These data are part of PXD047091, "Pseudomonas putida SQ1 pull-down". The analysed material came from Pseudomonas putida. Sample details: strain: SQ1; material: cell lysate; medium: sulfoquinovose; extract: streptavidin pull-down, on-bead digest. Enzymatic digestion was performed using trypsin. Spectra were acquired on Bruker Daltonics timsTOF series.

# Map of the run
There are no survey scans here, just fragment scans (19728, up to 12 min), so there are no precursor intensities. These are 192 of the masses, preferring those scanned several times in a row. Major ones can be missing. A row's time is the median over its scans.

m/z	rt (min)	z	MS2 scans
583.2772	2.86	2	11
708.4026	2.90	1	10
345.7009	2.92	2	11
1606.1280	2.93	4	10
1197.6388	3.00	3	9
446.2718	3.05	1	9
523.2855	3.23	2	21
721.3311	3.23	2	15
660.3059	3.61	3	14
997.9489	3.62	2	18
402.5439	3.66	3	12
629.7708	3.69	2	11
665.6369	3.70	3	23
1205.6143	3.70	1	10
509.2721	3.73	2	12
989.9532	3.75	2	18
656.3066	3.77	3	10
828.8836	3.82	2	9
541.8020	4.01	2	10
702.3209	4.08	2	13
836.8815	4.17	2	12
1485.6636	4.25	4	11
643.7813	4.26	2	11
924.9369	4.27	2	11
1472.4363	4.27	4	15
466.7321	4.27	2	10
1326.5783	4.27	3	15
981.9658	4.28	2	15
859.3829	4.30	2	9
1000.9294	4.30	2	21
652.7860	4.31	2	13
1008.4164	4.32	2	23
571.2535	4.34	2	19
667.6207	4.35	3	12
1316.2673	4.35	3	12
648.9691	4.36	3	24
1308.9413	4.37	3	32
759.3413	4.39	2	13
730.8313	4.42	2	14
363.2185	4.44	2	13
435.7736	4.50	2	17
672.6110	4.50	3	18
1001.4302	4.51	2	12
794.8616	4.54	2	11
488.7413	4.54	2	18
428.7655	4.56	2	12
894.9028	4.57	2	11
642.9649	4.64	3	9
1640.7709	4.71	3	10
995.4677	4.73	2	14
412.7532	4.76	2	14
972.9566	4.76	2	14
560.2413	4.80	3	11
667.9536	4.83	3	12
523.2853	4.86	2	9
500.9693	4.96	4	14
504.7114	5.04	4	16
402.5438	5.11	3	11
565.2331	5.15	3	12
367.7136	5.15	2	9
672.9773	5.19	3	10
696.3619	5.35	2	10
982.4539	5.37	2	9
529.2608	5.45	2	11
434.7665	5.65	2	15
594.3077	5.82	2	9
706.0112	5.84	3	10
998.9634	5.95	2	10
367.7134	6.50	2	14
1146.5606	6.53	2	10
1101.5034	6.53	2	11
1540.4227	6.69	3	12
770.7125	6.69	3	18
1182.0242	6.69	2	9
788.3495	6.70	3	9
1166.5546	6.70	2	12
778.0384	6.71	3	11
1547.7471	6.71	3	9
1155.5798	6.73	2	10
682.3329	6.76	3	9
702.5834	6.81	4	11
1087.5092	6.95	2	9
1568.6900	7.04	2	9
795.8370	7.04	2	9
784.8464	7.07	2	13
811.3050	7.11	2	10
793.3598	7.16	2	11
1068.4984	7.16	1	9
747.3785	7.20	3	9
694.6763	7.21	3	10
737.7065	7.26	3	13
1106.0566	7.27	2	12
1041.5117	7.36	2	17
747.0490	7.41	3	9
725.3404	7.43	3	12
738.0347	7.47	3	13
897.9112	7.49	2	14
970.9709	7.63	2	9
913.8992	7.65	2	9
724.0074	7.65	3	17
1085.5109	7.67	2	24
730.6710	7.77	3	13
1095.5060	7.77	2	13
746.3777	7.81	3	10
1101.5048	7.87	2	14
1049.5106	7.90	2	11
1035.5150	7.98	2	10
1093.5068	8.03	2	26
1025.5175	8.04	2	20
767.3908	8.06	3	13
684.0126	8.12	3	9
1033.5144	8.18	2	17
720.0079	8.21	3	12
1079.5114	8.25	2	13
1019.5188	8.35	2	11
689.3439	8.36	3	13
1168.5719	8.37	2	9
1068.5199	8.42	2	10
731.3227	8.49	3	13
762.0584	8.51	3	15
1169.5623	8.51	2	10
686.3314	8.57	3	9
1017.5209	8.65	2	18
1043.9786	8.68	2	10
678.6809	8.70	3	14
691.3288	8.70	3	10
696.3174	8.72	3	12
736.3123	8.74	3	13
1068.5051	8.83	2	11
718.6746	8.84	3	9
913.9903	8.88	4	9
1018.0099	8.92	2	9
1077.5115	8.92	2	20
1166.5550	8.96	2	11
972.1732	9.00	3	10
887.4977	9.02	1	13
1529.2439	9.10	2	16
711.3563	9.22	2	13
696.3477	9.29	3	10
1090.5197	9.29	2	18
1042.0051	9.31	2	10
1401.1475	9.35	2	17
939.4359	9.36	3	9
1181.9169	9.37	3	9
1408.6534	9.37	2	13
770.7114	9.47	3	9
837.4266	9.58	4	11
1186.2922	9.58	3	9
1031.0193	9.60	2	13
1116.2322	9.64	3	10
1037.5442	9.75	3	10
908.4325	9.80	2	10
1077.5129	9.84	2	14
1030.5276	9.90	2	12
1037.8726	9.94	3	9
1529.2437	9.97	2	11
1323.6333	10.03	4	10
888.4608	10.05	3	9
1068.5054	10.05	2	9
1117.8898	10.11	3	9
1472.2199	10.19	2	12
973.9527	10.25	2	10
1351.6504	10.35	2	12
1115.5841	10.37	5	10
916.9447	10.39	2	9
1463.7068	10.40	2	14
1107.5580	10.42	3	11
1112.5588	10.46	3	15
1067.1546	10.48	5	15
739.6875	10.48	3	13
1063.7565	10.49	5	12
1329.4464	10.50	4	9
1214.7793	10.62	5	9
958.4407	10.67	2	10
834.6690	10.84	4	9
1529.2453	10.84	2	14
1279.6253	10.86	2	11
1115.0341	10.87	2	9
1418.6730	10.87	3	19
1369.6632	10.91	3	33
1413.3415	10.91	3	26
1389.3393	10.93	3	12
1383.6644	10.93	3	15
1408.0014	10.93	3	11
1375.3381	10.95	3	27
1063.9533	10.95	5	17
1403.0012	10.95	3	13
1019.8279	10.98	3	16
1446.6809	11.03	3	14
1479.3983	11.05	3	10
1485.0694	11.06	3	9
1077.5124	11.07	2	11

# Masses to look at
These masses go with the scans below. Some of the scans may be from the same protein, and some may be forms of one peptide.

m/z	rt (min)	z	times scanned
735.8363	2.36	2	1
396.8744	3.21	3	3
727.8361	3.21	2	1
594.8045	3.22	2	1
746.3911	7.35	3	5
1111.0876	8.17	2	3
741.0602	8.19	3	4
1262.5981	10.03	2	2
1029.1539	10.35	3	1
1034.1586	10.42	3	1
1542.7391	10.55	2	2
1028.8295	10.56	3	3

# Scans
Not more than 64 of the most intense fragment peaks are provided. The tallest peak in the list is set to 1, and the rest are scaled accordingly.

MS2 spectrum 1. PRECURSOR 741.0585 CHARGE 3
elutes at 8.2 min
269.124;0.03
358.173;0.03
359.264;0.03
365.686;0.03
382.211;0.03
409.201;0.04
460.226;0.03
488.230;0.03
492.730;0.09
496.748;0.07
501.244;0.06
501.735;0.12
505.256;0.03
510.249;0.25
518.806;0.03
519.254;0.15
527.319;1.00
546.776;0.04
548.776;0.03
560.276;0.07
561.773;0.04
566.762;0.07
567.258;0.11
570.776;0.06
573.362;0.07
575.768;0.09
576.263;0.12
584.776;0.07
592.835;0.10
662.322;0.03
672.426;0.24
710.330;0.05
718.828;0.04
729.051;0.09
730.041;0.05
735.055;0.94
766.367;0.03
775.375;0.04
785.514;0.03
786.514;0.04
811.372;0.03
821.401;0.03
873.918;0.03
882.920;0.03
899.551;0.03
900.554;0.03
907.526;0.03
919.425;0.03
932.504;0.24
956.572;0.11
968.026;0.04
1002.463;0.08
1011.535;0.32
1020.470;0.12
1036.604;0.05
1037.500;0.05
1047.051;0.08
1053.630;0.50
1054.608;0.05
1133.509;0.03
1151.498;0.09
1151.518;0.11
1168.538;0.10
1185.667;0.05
Annotation:
y3 +LVK 359.264
y5 +DV 573.362
y6 +V 672.426
y7 +I 785.514
y8 +N 899.551
y9 +G 956.572
y10 +P 1053.630
y10^2+ 527.319
y11^2+ +M 592.835
y18^2+ 932.504
y19^2+ +A 968.026
y20^2+ +S 1011.535
y21^2+ +A 1047.051
b4 358.173
b11 1037.500
b11^2+ 519.254
b12 +M 1168.538
b12^2+ 584.776
b15^2+ +PGN 718.828
b16^2+ +I 775.375
y10-NH3 1036.604
y10-NH3^2+ 518.806
b3-H2O 269.124
b8-H2O^2+ 365.686
b9-H2O^2+ 409.201
b10-NH3 919.425
b11-NH3 1020.470
b11-H2O^2+ 510.249
b12-NH3 1151.518
b12-H2O^2+ 575.768
b12-NH3^2+ 576.263
b15-NH3^2+ 710.330
b16-H2O^2+ 766.367
b18-NH3^2+ 873.918
p-H2O^3+ 735.055
PGNI internal 382.211
y8 M+1 900.554
Candidates, best first:
1) QASAPGHVSTTMPGNIVDVLVK (highly likely)

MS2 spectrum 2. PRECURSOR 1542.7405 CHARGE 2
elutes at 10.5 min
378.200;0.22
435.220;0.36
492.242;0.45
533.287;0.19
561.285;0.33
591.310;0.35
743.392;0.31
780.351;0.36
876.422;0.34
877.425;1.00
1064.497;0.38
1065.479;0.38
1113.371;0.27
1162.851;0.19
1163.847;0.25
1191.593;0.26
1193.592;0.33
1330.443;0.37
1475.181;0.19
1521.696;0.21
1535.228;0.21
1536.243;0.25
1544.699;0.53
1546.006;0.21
Annotation:
y4 378.200
y5 +G 435.220
y6 +G 492.242
y7 +V 591.310
y12 1191.593
b4 561.285
b7 +SID 876.422
b9 +GM 1064.497
b6-H2O 743.392
a4 533.287
Candidates, best first:
1) HFYLSIDGMPEEVVFEPLNEFVGGGSSK (about even)
2) HFYLSIDGMPEEVVFEPLNEFVSGGGSK (about even)
The evidence is split between these peptides.

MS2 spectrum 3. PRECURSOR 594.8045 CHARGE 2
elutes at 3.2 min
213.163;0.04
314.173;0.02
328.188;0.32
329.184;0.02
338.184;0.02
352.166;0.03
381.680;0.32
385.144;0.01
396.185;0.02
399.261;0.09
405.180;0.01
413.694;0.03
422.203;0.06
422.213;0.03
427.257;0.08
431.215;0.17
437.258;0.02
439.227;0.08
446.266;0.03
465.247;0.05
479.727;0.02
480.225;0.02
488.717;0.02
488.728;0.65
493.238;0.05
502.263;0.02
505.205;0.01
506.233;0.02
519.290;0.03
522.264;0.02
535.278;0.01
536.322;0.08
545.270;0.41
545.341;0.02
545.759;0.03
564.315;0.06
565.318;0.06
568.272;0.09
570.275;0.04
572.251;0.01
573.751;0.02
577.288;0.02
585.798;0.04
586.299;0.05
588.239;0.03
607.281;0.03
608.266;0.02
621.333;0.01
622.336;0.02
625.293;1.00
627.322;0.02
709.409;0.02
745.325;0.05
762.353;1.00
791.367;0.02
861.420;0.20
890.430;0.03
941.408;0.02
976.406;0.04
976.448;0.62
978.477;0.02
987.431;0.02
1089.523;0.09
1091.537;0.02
Annotation:
y2 +YR 338.184
y3 +T 439.227
y4 +E 568.272
y5 +G 625.293
y6 +H 762.353
y6^2+ 381.680
y7 +V 861.420
y7^2+ 431.215
y8 +D 976.448
y8^2+ 488.728
y9 +I 1089.523
y9^2+ 545.270
b2 +VI 213.163
b3 +D 328.188
b4 +V 427.257
b5 +H 564.315
b6 +G 621.333
y3-NH3 422.203
y5-H2O 607.281
y5-NH3 608.266
y6-NH3 745.325
y7-H2O^2+ 422.213
y8-H2O^2+ 479.727
a4 399.261
a5 536.322
p-H2O^2+ 585.798
p-NH3^2+ 586.299
IDVH internal 465.247
Candidates, best first:
1) VIDVHGETYR (almost certain)

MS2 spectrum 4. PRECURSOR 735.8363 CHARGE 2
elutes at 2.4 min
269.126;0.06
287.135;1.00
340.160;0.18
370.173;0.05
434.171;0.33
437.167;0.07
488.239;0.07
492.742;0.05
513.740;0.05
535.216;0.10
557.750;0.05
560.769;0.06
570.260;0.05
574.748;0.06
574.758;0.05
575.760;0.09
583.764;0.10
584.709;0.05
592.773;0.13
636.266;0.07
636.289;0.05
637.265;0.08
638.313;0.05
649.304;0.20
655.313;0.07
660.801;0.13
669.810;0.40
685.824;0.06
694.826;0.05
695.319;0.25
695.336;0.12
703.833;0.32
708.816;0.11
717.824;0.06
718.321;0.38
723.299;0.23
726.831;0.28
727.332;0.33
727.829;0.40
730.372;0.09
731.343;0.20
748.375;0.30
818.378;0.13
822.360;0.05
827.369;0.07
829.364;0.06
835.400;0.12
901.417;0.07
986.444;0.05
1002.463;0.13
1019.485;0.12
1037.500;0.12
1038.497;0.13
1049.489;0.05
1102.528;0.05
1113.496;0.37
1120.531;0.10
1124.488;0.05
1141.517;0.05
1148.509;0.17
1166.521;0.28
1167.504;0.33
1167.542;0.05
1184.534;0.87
Annotation:
y4 434.171
y5 +T 535.216
y6 +T 636.266
y7 +S 723.299
y8 +V 822.360
y11 +PGH 1113.496
y13^2+ +SA 636.289
b3 +QAS 287.135
b7 649.304
b8 +V 748.375
b9 +S 835.400
b11 +TT 1037.500
b12 +M[+15.9949] 1184.534
b12^2+ 592.773
b14^2+ +PG 669.810
y4-CH4SO 370.173
y12-CH4SO 1120.531
b3-H2O 269.126
b4-H2O 340.160
b8-H2O 730.372
b8-NH3 731.343
b9-NH3 818.378
b11-H2O 1019.485
b12-H2O 1166.521
b12-NH3 1167.504
b12-H2O^2+ 583.764
b14-H2O^2+ 660.801
p-CH4SO^2+ 703.833
p-H2O^2+ 726.831
p-NH3^2+ 727.332
STTM[+15.9949] internal 437.167
p-NH3^2+ M+1 727.829
b11 M+1 1038.497
Candidates, best first:
1) QASAPGHVSTTM[+15.9949]PGN (almost certain)

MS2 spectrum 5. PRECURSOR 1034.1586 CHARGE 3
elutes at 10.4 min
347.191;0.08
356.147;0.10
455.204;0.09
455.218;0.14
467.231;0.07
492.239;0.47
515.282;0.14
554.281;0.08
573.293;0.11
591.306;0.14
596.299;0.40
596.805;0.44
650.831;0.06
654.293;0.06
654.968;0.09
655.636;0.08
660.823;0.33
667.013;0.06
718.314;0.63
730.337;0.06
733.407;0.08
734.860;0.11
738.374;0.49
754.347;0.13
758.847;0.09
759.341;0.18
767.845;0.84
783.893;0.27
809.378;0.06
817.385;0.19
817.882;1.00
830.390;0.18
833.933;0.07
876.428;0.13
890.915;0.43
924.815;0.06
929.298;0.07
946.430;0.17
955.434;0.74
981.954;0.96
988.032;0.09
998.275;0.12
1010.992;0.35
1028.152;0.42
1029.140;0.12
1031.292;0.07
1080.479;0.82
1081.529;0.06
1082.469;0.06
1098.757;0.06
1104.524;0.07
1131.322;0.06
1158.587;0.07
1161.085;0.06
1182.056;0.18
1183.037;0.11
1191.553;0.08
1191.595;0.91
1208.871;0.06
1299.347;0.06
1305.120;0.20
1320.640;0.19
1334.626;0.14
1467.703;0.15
Annotation:
y6 492.239
y7 +V 591.306
y8 +F 738.374
y12 1191.595
y12^2+ 596.299
y13 +E 1320.640
y13^2+ 660.823
y14 +F 1467.703
y15^2+ +V 783.893
y19^2+ 1010.992
b7 876.428
b8^2+ +G 467.231
b9 +M[+15.9949] 1080.479
b12^2+ +PEE 718.314
b13^2+ +V 767.845
b14^2+ +V 817.385
b15^2+ +F 890.915
b16^2+ +E 955.434
b20^2+ 1182.056
b22^2+ +FV 1305.120
y7-H2O 573.293
y21-NH3^2+ 1104.524
b13-H2O^2+ 758.847
b16-H2O^2+ 946.430
p-H2O^3+ 1028.152
PEE internal 356.147
PEEVV internal 554.281
y12^2+ M+1 596.805
Candidates, best first:
1) HFYLSIDGM[+15.9949]PEEVVFEPLNEFVSGGGSK (more likely than not)
2) HFYLSIDGM[+15.9949]PEEVVFEPLNEFVGGGSSK (less likely)
The evidence is split between these peptides.

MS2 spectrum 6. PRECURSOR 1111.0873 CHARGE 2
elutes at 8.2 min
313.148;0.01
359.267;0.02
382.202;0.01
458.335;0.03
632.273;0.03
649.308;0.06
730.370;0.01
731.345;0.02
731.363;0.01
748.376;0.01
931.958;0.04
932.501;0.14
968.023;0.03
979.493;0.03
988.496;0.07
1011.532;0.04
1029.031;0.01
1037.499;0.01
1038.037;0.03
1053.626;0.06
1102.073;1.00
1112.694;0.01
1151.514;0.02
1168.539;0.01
Annotation:
y3 +LVK 359.267
y4 +V 458.335
y10 1053.626
y18^2+ 932.501
y20^2+ +TG 1011.532
b7 649.308
b8 +V 748.376
b11 +STT 1037.499
b12 +M 1168.539
b19^2+ 931.958
b20^2+ +L 988.496
b21^2+ +V 1038.037
b7-NH3 632.273
b8-H2O 730.370
b8-NH3 731.345
b12-NH3 1151.514
b20-H2O^2+ 979.493
b21-H2O^2+ 1029.031
p-H2O^2+ 1102.073
TGPG internal 313.148
Candidates, best first:
1) QATGPGHVSTTMPGNIVDVLVK (more likely than not)
2) QASAPGHVSTTMPGNIVDVLVK (less likely)
The evidence is split between these peptides.

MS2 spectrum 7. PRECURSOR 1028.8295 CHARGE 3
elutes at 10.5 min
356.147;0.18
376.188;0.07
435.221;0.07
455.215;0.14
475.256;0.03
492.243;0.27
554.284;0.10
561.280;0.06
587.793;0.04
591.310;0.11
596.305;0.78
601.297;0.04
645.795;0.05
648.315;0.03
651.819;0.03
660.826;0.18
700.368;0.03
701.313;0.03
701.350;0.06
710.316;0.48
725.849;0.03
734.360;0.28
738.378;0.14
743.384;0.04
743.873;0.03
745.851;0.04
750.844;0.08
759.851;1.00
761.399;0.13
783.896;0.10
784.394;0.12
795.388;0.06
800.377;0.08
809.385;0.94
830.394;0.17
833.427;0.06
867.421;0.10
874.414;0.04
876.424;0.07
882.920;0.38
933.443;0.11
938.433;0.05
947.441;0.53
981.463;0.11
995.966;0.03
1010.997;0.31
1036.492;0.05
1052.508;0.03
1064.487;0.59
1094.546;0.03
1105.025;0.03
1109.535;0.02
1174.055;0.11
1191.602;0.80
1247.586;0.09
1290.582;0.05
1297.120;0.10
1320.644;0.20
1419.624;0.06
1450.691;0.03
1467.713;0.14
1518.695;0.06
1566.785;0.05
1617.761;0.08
Annotation:
y5 435.221
y6 +G 492.243
y7 +V 591.310
y8 +F 738.378
y9 +E 867.421
y10 +N 981.463
y11 +L 1094.546
y12 +P 1191.602
y12^2+ 596.305
y13 +E 1320.644
y13^2+ 660.826
y14 +F 1467.713
y14^2+ 734.360
y15 +V 1566.785
y15^2+ 783.896
y16^2+ +V 833.427
y19^2+ +PEE 1010.997
y21^2+ +GM 1105.025
b4 561.280
b5 +S 648.315
b6 +I 761.399
b7 +D 876.424
b8 +G 933.443
b9 +M 1064.487
b11 +PE 1290.582
b11^2+ 645.795
b12 +E 1419.624
b12^2+ 710.316
b13 +V 1518.695
b13^2+ 759.851
b14 +V 1617.761
b14^2+ 809.385
b15^2+ +F 882.920
b16^2+ +E 947.441
b17^2+ +P 995.966
b18^2+ +L 1052.508
b19^2+ +N 1109.535
b20^2+ +E 1174.055
b21^2+ +F 1247.586
b22^2+ +V 1297.120
y12-NH3^2+ 587.793
y13-H2O^2+ 651.819
y14-NH3 1450.691
y14-NH3^2+ 725.849
b6-H2O 743.384
b12-H2O^2+ 701.313
b13-H2O^2+ 750.844
b14-H2O^2+ 800.377
b16-H2O^2+ 938.433
a9 1036.492
PEE internal 356.147
VFE internal 376.188
PEEV internal 455.215
EVVF internal 475.256
PEEVV internal 554.284
PLNEF internal 601.297
PLNEFV internal 700.368
PEEVVF internal 701.350
y15^2+ M+1 784.394
Candidates, best first:
1) HFYLSIDGMPEEVVFEPLNEFVGGGSSK (highly likely)
2) HFYLSIDGMPEEVVFEPLNEFVSGGGSK (less likely)
The evidence is split between these peptides.

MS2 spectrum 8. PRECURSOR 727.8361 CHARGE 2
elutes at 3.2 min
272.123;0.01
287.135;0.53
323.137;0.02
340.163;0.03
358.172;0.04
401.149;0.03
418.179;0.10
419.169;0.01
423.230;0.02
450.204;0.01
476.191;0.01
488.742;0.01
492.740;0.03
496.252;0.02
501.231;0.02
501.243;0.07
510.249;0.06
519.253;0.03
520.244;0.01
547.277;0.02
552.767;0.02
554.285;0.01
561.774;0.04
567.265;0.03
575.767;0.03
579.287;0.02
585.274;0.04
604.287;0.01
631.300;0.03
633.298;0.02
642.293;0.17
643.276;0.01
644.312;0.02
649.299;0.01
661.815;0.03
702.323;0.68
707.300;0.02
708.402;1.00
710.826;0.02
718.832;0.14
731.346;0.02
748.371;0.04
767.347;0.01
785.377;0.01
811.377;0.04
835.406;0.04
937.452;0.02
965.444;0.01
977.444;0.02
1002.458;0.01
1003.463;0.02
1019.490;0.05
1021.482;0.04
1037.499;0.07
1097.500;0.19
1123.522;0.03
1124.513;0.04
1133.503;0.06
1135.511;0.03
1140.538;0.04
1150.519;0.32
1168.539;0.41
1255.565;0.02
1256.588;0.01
Compared with scan 4, this peptide measures about 16.00 Da lighter. The peaks in common include scan 4's b3, b7, b8, b9 and b11. Shifted by that mass, divided by the ion's charge: scan 4's b12 to 1168.539, b14^2+ to 661.815, y4 to 418.179, y7 to 707.300, y11 to 1097.500.
Annotation:
y4 418.179
y7 +STT 707.300
y11 1097.500
y13 +SA 1255.565
b3 +QAS 287.135
b4 +A 358.172
b7 +PGH 649.299
b8 +V 748.371
b9 +S 835.406
b11 +TT 1037.499
b11^2+ 519.253
b12 +M 1168.539
b13^2+ +P 633.298
b14^2+ +G 661.815
y4-NH3 401.149
b4-H2O 340.163
b7-H2O 631.300
b8-NH3 731.346
b11-H2O 1019.490
b11-H2O^2+ 510.249
b12-H2O 1150.519
b12-H2O^2+ 575.767
a12 1140.538
p-H2O^2+ 718.832
PGHVST internal 579.287
Candidates, best first:
1) QASAPGHVSTTMPGN (almost certain)

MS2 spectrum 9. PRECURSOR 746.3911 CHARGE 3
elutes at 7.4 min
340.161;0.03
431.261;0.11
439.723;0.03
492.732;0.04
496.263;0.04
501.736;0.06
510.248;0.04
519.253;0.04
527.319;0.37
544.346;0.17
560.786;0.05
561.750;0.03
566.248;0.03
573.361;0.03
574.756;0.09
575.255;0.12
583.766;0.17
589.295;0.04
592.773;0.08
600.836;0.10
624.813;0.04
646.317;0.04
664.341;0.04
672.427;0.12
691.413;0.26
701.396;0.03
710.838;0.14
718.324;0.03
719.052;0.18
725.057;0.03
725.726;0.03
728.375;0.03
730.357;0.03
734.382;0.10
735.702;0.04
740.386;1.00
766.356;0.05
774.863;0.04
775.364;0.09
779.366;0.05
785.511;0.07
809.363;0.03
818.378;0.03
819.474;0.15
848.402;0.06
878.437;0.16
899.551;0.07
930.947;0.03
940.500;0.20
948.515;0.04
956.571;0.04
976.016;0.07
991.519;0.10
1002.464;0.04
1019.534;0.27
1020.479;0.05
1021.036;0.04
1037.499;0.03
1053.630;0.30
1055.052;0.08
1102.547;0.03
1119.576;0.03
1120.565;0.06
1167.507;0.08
Against scan 1, the neutral mass is about 16.00 Da heavier. The peaks in common include scan 1's b11^2+, y5, y6, y7, y8, y9, y10 and y10^2+. Shifted by that mass, divided by the ion's charge: that scan's b12^2+ to 592.773, y11^2+ to 600.836, y18^2+ to 940.500, y19^2+ to 976.016, y20^2+ to 1019.534.
Annotation:
y5 573.361
y6 +V 672.427
y7 +I 785.511
y8 +N 899.551
y9 +G 956.571
y10 +P 1053.630
y10^2+ 527.319
y11^2+ +M[+15.9949] 600.836
y18^2+ 940.500
y19^2+ +A 976.016
y20^2+ +S 1019.534
y21^2+ +A 1055.052
b11 1037.499
b11^2+ 519.253
b12^2+ +M[+15.9949] 592.773
b4-H2O 340.161
b8-H2O 730.357
b9-NH3 818.378
b11-NH3 1020.479
b11-H2O^2+ 510.248
b12-NH3 1167.507
b12-H2O^2+ 583.766
b16-NH3^2+ 774.863
b19-H2O^2+ 930.947
p-CH4SO^3+ 725.057
p-H2O^3+ 740.386
Candidates, best first:
1) QASAPGHVSTTM[+15.9949]PGNIVDVLVK (about even)
2) QATGPGHVSTTM[+15.9949]PGNIVDVLVK (about even)
The evidence is split between these peptides.

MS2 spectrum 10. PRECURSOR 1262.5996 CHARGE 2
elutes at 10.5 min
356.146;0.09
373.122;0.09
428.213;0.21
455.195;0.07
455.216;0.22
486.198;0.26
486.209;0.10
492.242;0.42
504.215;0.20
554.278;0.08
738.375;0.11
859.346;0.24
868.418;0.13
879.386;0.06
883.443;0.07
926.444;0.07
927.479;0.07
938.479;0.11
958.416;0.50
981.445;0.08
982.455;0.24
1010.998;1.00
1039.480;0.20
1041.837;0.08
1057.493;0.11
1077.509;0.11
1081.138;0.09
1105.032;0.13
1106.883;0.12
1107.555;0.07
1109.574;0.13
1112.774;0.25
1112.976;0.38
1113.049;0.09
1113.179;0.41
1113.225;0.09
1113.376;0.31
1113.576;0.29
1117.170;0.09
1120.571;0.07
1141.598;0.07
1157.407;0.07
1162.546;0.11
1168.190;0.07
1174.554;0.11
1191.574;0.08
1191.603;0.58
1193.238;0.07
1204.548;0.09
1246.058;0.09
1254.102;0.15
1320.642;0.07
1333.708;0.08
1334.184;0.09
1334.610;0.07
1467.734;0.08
Against scan 7, this peptide measures about 560.28 Da lighter. The peaks in common include that scan's y6, y8, y10, y12, y13, y14, y19^2+ and y21^2+. Moved by the same mass: that scan's b9 to 504.215 (b5 here), b12 to 859.346 (b8 here), b13 to 958.416 (b9 here), b14 to 1057.493 (b10 here).
Annotation:
y6 492.242
y8 +FV 738.375
y10 +NE 981.445
y12 +PL 1191.603
y13 +E 1320.642
y14 +F 1467.734
y19^2+ 1010.998
y21^2+ +GM 1105.032
y22^2+ +D 1162.546
b5 504.215
b8 +PEE 859.346
b9 +V 958.416
b10 +V 1057.493
b11 +F 1204.548
y11-NH3 1077.509
y12-NH3 1174.554
b5-H2O 486.198
b10-H2O 1039.480
p-NH3^2+ 1254.102
PEE internal 356.146
PEEV internal 455.216
Candidates, best first:
1) SIDGMPEEVVFEPLNEFVGGGSSK (highly likely)

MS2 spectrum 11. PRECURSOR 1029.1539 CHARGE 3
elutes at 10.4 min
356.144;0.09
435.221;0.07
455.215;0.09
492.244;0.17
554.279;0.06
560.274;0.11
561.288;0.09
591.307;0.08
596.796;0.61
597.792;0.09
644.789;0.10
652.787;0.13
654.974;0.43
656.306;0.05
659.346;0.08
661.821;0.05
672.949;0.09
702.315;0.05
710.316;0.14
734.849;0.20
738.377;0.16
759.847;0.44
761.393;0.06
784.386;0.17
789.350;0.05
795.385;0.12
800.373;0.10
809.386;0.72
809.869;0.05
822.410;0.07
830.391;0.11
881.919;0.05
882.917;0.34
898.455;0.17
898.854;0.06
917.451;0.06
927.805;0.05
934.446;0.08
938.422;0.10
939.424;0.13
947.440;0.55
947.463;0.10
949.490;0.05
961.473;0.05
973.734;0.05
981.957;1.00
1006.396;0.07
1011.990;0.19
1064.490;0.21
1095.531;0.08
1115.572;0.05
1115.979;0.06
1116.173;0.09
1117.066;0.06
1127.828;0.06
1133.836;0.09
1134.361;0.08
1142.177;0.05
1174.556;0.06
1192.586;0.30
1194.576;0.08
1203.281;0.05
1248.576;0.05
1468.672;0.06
Against scan 7, the neutral mass is about 0.97 Da heavier. The peaks in common include that scan's b13^2+, b14^2+, b15^2+, b16^2+, y5, y6, y7 and y8. Moved by the same mass, divided by the ion's charge: that scan's b20^2+ to 1174.556, y11 to 1095.531, y12 to 1192.586, y12^2+ to 596.796, y14 to 1468.672.
Annotation:
y5 435.221
y6 +G 492.244
y7 +V 591.307
y8 +F 738.377
y11 +LN[+0.9840]E 1095.531
y12 +P 1192.586
y12^2+ 596.796
y14 +FE 1468.672
y14^2+ 734.849
y15^2+ +V 784.386
y17^2+ +EV 898.455
y26^3+ 934.446
b4 561.288
b6 +SI 761.393
b9 +DGM 1064.490
b12^2+ +PEE 710.316
b13^2+ +V 759.847
b14^2+ +V 809.386
b15^2+ +F 882.917
b16^2+ +E 947.440
b20^2+ 1174.556
b14-H2O^2+ 800.373
b16-H2O^2+ 938.422
PEE internal 356.144
PEEV internal 455.215
PEEVV internal 554.279
Candidates, best first:
1) HFYLSIDGMPEEVVFEPLN[+0.9840]EFVGGGSSK (highly likely)

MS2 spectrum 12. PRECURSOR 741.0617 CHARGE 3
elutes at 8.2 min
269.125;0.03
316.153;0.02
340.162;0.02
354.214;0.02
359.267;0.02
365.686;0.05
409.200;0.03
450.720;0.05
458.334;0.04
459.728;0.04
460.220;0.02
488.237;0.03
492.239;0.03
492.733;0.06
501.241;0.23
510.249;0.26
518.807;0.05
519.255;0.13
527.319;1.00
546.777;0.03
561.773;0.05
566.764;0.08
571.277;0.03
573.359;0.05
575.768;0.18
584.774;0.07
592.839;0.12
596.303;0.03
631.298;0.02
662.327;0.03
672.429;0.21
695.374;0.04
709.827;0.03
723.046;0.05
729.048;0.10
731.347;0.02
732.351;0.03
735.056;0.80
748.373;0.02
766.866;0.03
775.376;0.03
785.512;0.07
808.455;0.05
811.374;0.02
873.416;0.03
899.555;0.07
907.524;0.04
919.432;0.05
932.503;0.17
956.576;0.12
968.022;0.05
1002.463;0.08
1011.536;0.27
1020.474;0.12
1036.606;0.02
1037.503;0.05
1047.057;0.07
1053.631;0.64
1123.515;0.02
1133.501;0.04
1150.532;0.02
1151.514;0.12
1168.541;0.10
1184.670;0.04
The same precursor as scan 1 and at about the same time. The peaks in common include that scan's y9, y10, y10^2+, y11^2+, y18^2+, y19^2+, y20^2+ and y21^2+.
Annotation:
y3 +LVK 359.267
y4 +V 458.334
y5 +D 573.359
y6 +V 672.429
y7 +I 785.512
y8 +N 899.555
y9 +G 956.576
y10 +P 1053.631
y10^2+ 527.319
y11 +M 1184.670
y11^2+ 592.839
y18^2+ 932.503
y19^2+ +A 968.022
y20^2+ +S 1011.536
y21^2+ +A 1047.057
b8 748.373
b11 +STT 1037.503
b11^2+ 519.255
b12 +M 1168.541
b12^2+ 584.774
b16^2+ 775.376
y10-NH3 1036.606
y10-NH3^2+ 518.807
b3-H2O 269.125
b4-H2O 340.162
b7-H2O 631.298
b7-H2O^2+ 316.153
b8-NH3 731.347
b8-H2O^2+ 365.686
b9-H2O^2+ 409.200
b10-NH3 919.432
b10-H2O^2+ 459.728
b10-NH3^2+ 460.220
b11-NH3 1020.474
b11-H2O^2+ 510.249
b12-H2O 1150.532
b12-NH3 1151.514
b12-H2O^2+ 575.768
b15-H2O^2+ 709.827
b16-NH3^2+ 766.866
b18-H2O^2+ 873.416
p-H2O^3+ 735.056
PGNIVD internal 596.303
Candidates, best first:
1) QASAPGHVSTTMPGNIVDVLVK (almost certain)

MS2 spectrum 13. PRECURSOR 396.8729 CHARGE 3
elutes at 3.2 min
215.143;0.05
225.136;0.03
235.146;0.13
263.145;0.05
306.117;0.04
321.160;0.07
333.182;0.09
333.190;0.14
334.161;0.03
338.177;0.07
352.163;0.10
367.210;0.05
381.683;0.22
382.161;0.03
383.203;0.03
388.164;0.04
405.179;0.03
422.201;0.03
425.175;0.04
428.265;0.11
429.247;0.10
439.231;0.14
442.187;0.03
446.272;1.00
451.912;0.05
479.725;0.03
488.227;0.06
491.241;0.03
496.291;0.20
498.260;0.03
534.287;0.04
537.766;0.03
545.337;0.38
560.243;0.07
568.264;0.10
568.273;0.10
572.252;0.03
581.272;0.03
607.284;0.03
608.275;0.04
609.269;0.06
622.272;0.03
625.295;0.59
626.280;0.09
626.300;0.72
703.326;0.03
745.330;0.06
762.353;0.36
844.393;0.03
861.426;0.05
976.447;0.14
Same neutral mass as scan 3, in a different charge state and at about the same time. Recurring here: scan 3's y3, y4, y5, y6, y6^2+, y7 and y8.
Annotation:
y3 +TYR 439.231
y4 +E 568.273
y5 +G 625.295
y6 +H 762.353
y6^2+ 381.683
y7 +V 861.426
y8 +D 976.447
y2-NH3 321.160
y3-NH3 422.201
y5-H2O 607.284
y5-NH3 608.275
y6-NH3 745.330
y7-NH3 844.393
y8-H2O^2+ 479.725
DVH internal 352.163
Candidates, best first:
1) VIDVHGETYR (almost certain)

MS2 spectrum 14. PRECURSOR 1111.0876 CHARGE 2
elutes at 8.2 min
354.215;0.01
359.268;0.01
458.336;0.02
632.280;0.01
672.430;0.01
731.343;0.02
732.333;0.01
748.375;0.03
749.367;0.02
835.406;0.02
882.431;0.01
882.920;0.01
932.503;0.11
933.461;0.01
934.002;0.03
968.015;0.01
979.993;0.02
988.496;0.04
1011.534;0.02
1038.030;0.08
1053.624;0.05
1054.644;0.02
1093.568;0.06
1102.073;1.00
Annotation:
y3 +LVK 359.268
y4 +V 458.336
y6 +VD 672.430
y10 1053.624
y18^2+ 932.503
y20^2+ +TG 1011.534
b8 748.375
b9 +S 835.406
b18^2+ 882.431
b20^2+ +VL 988.496
b21^2+ +V 1038.030
b7-NH3 632.280
b8-NH3 731.343
b20-NH3^2+ 979.993
p-H2O^2+ 1102.073
Candidates, best first:
1) QATGPGHVSTTMPGNIVDVLVK (more likely than not)
2) QASAPGHVSTTMPGNIVDVLVK (less likely)
The evidence is split between these peptides.

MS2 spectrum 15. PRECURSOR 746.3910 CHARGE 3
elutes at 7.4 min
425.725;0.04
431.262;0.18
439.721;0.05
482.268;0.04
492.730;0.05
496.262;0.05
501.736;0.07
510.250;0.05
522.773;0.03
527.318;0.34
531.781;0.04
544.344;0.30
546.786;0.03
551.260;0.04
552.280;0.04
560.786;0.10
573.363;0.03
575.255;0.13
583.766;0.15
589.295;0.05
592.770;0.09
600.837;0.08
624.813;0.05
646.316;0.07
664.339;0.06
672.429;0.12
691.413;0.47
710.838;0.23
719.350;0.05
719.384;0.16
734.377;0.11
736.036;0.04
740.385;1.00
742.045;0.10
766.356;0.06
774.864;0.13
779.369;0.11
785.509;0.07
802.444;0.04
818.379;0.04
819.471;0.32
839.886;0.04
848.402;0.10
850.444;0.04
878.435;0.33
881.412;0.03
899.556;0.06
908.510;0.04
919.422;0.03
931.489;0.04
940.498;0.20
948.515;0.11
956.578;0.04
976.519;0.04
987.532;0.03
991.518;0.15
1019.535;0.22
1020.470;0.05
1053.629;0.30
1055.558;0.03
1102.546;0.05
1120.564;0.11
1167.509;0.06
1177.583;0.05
Annotation:
y5 573.363
y6 +V 672.429
y7 +I 785.509
y8 +N 899.556
y9 +G 956.578
y10 +P 1053.629
y10^2+ 527.318
y11^2+ +M[+15.9949] 600.837
y18^2+ 940.498
y20^2+ +TG 1019.535
b12^2+ 592.770
y18-H2O^2+ 931.489
y20-CH4SO^2+ 987.532
b9-NH3 818.379
b10-NH3 919.422
b11-NH3 1020.470
b11-H2O^2+ 510.250
b12-NH3 1167.509
b12-H2O^2+ 583.766
b16-NH3^2+ 774.864
b18-H2O^2+ 881.412
p-H2O^3+ 740.385
Candidates, best first:
1) QATGPGHVSTTM[+15.9949]PGNIVDVLVK (more likely than not)
2) QASAPGHVSTTM[+15.9949]PGNIVDVLVK (less likely)
The evidence is split between these peptides.

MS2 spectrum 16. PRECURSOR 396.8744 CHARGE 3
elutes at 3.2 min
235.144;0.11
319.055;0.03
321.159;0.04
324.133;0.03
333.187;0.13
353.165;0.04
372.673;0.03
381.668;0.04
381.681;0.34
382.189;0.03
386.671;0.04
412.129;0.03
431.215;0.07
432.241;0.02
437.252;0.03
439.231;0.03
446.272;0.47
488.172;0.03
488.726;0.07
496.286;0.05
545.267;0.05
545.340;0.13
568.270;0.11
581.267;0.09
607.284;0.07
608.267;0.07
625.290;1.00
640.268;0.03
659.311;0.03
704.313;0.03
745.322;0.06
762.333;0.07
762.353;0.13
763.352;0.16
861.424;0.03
The same precursor as scan 13 and at about the same time. Shared peaks include scan 13's y3, y4, y5, y6, y6^2+ and y7.
Annotation:
y3 +TYR 439.231
y4 +E 568.270
y5 +G 625.290
y6 +H 762.353
y6^2+ 381.681
y7 +V 861.424
y7^2+ 431.215
y8^2+ +D 488.726
y9^2+ +I 545.267
y2-NH3 321.159
y5-H2O 607.284
y5-NH3 608.267
y6-NH3 745.322
y6-H2O^2+ 372.673
HGE internal 324.133
Candidates, best first:
1) VIDVHGETYR (almost certain)

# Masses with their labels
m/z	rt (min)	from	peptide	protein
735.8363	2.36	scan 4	QASAPGHVSTTM[+15.9949]PGN	cfiA
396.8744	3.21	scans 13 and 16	VIDVHGETYR	cfiA
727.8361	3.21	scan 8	QASAPGHVSTTMPGN	cfiA
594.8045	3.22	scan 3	VIDVHGETYR	cfiA
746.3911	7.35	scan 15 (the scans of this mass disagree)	QATGPGHVSTTM[+15.9949]PGNIVDVLVK (uncertain)	-
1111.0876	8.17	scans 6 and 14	QATGPGHVSTTMPGNIVDVLVK (uncertain)	-
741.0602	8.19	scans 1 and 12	QASAPGHVSTTMPGNIVDVLVK	cfiA
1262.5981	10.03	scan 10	SIDGMPEEVVFEPLNEFVGGGSSK	cfiA
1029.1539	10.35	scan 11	HFYLSIDGMPEEVVFEPLN[+0.9840]EFVGGGSSK	cfiA
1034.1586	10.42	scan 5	HFYLSIDGM[+15.9949]PEEVVFEPLNEFVSGGGSK (uncertain)	-
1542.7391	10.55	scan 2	HFYLSIDGMPEEVVFEPLNEFVGGGSSK (only a guess)	cfiA, if the peptide is right
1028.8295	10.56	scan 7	HFYLSIDGMPEEVVFEPLNEFVGGGSSK	cfiA

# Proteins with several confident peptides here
- Scans 1, 3, 4, 7, 8, 10, 11, 12, 13 and 16: 5 peptides of Oxaloacetate decarboxylase subunit alpha (cfiA, A0A379KF64). These scans cover residues 474-483, 498-525 and 528-549 of its 602 residues. Scans 2 and 9 may belong here too.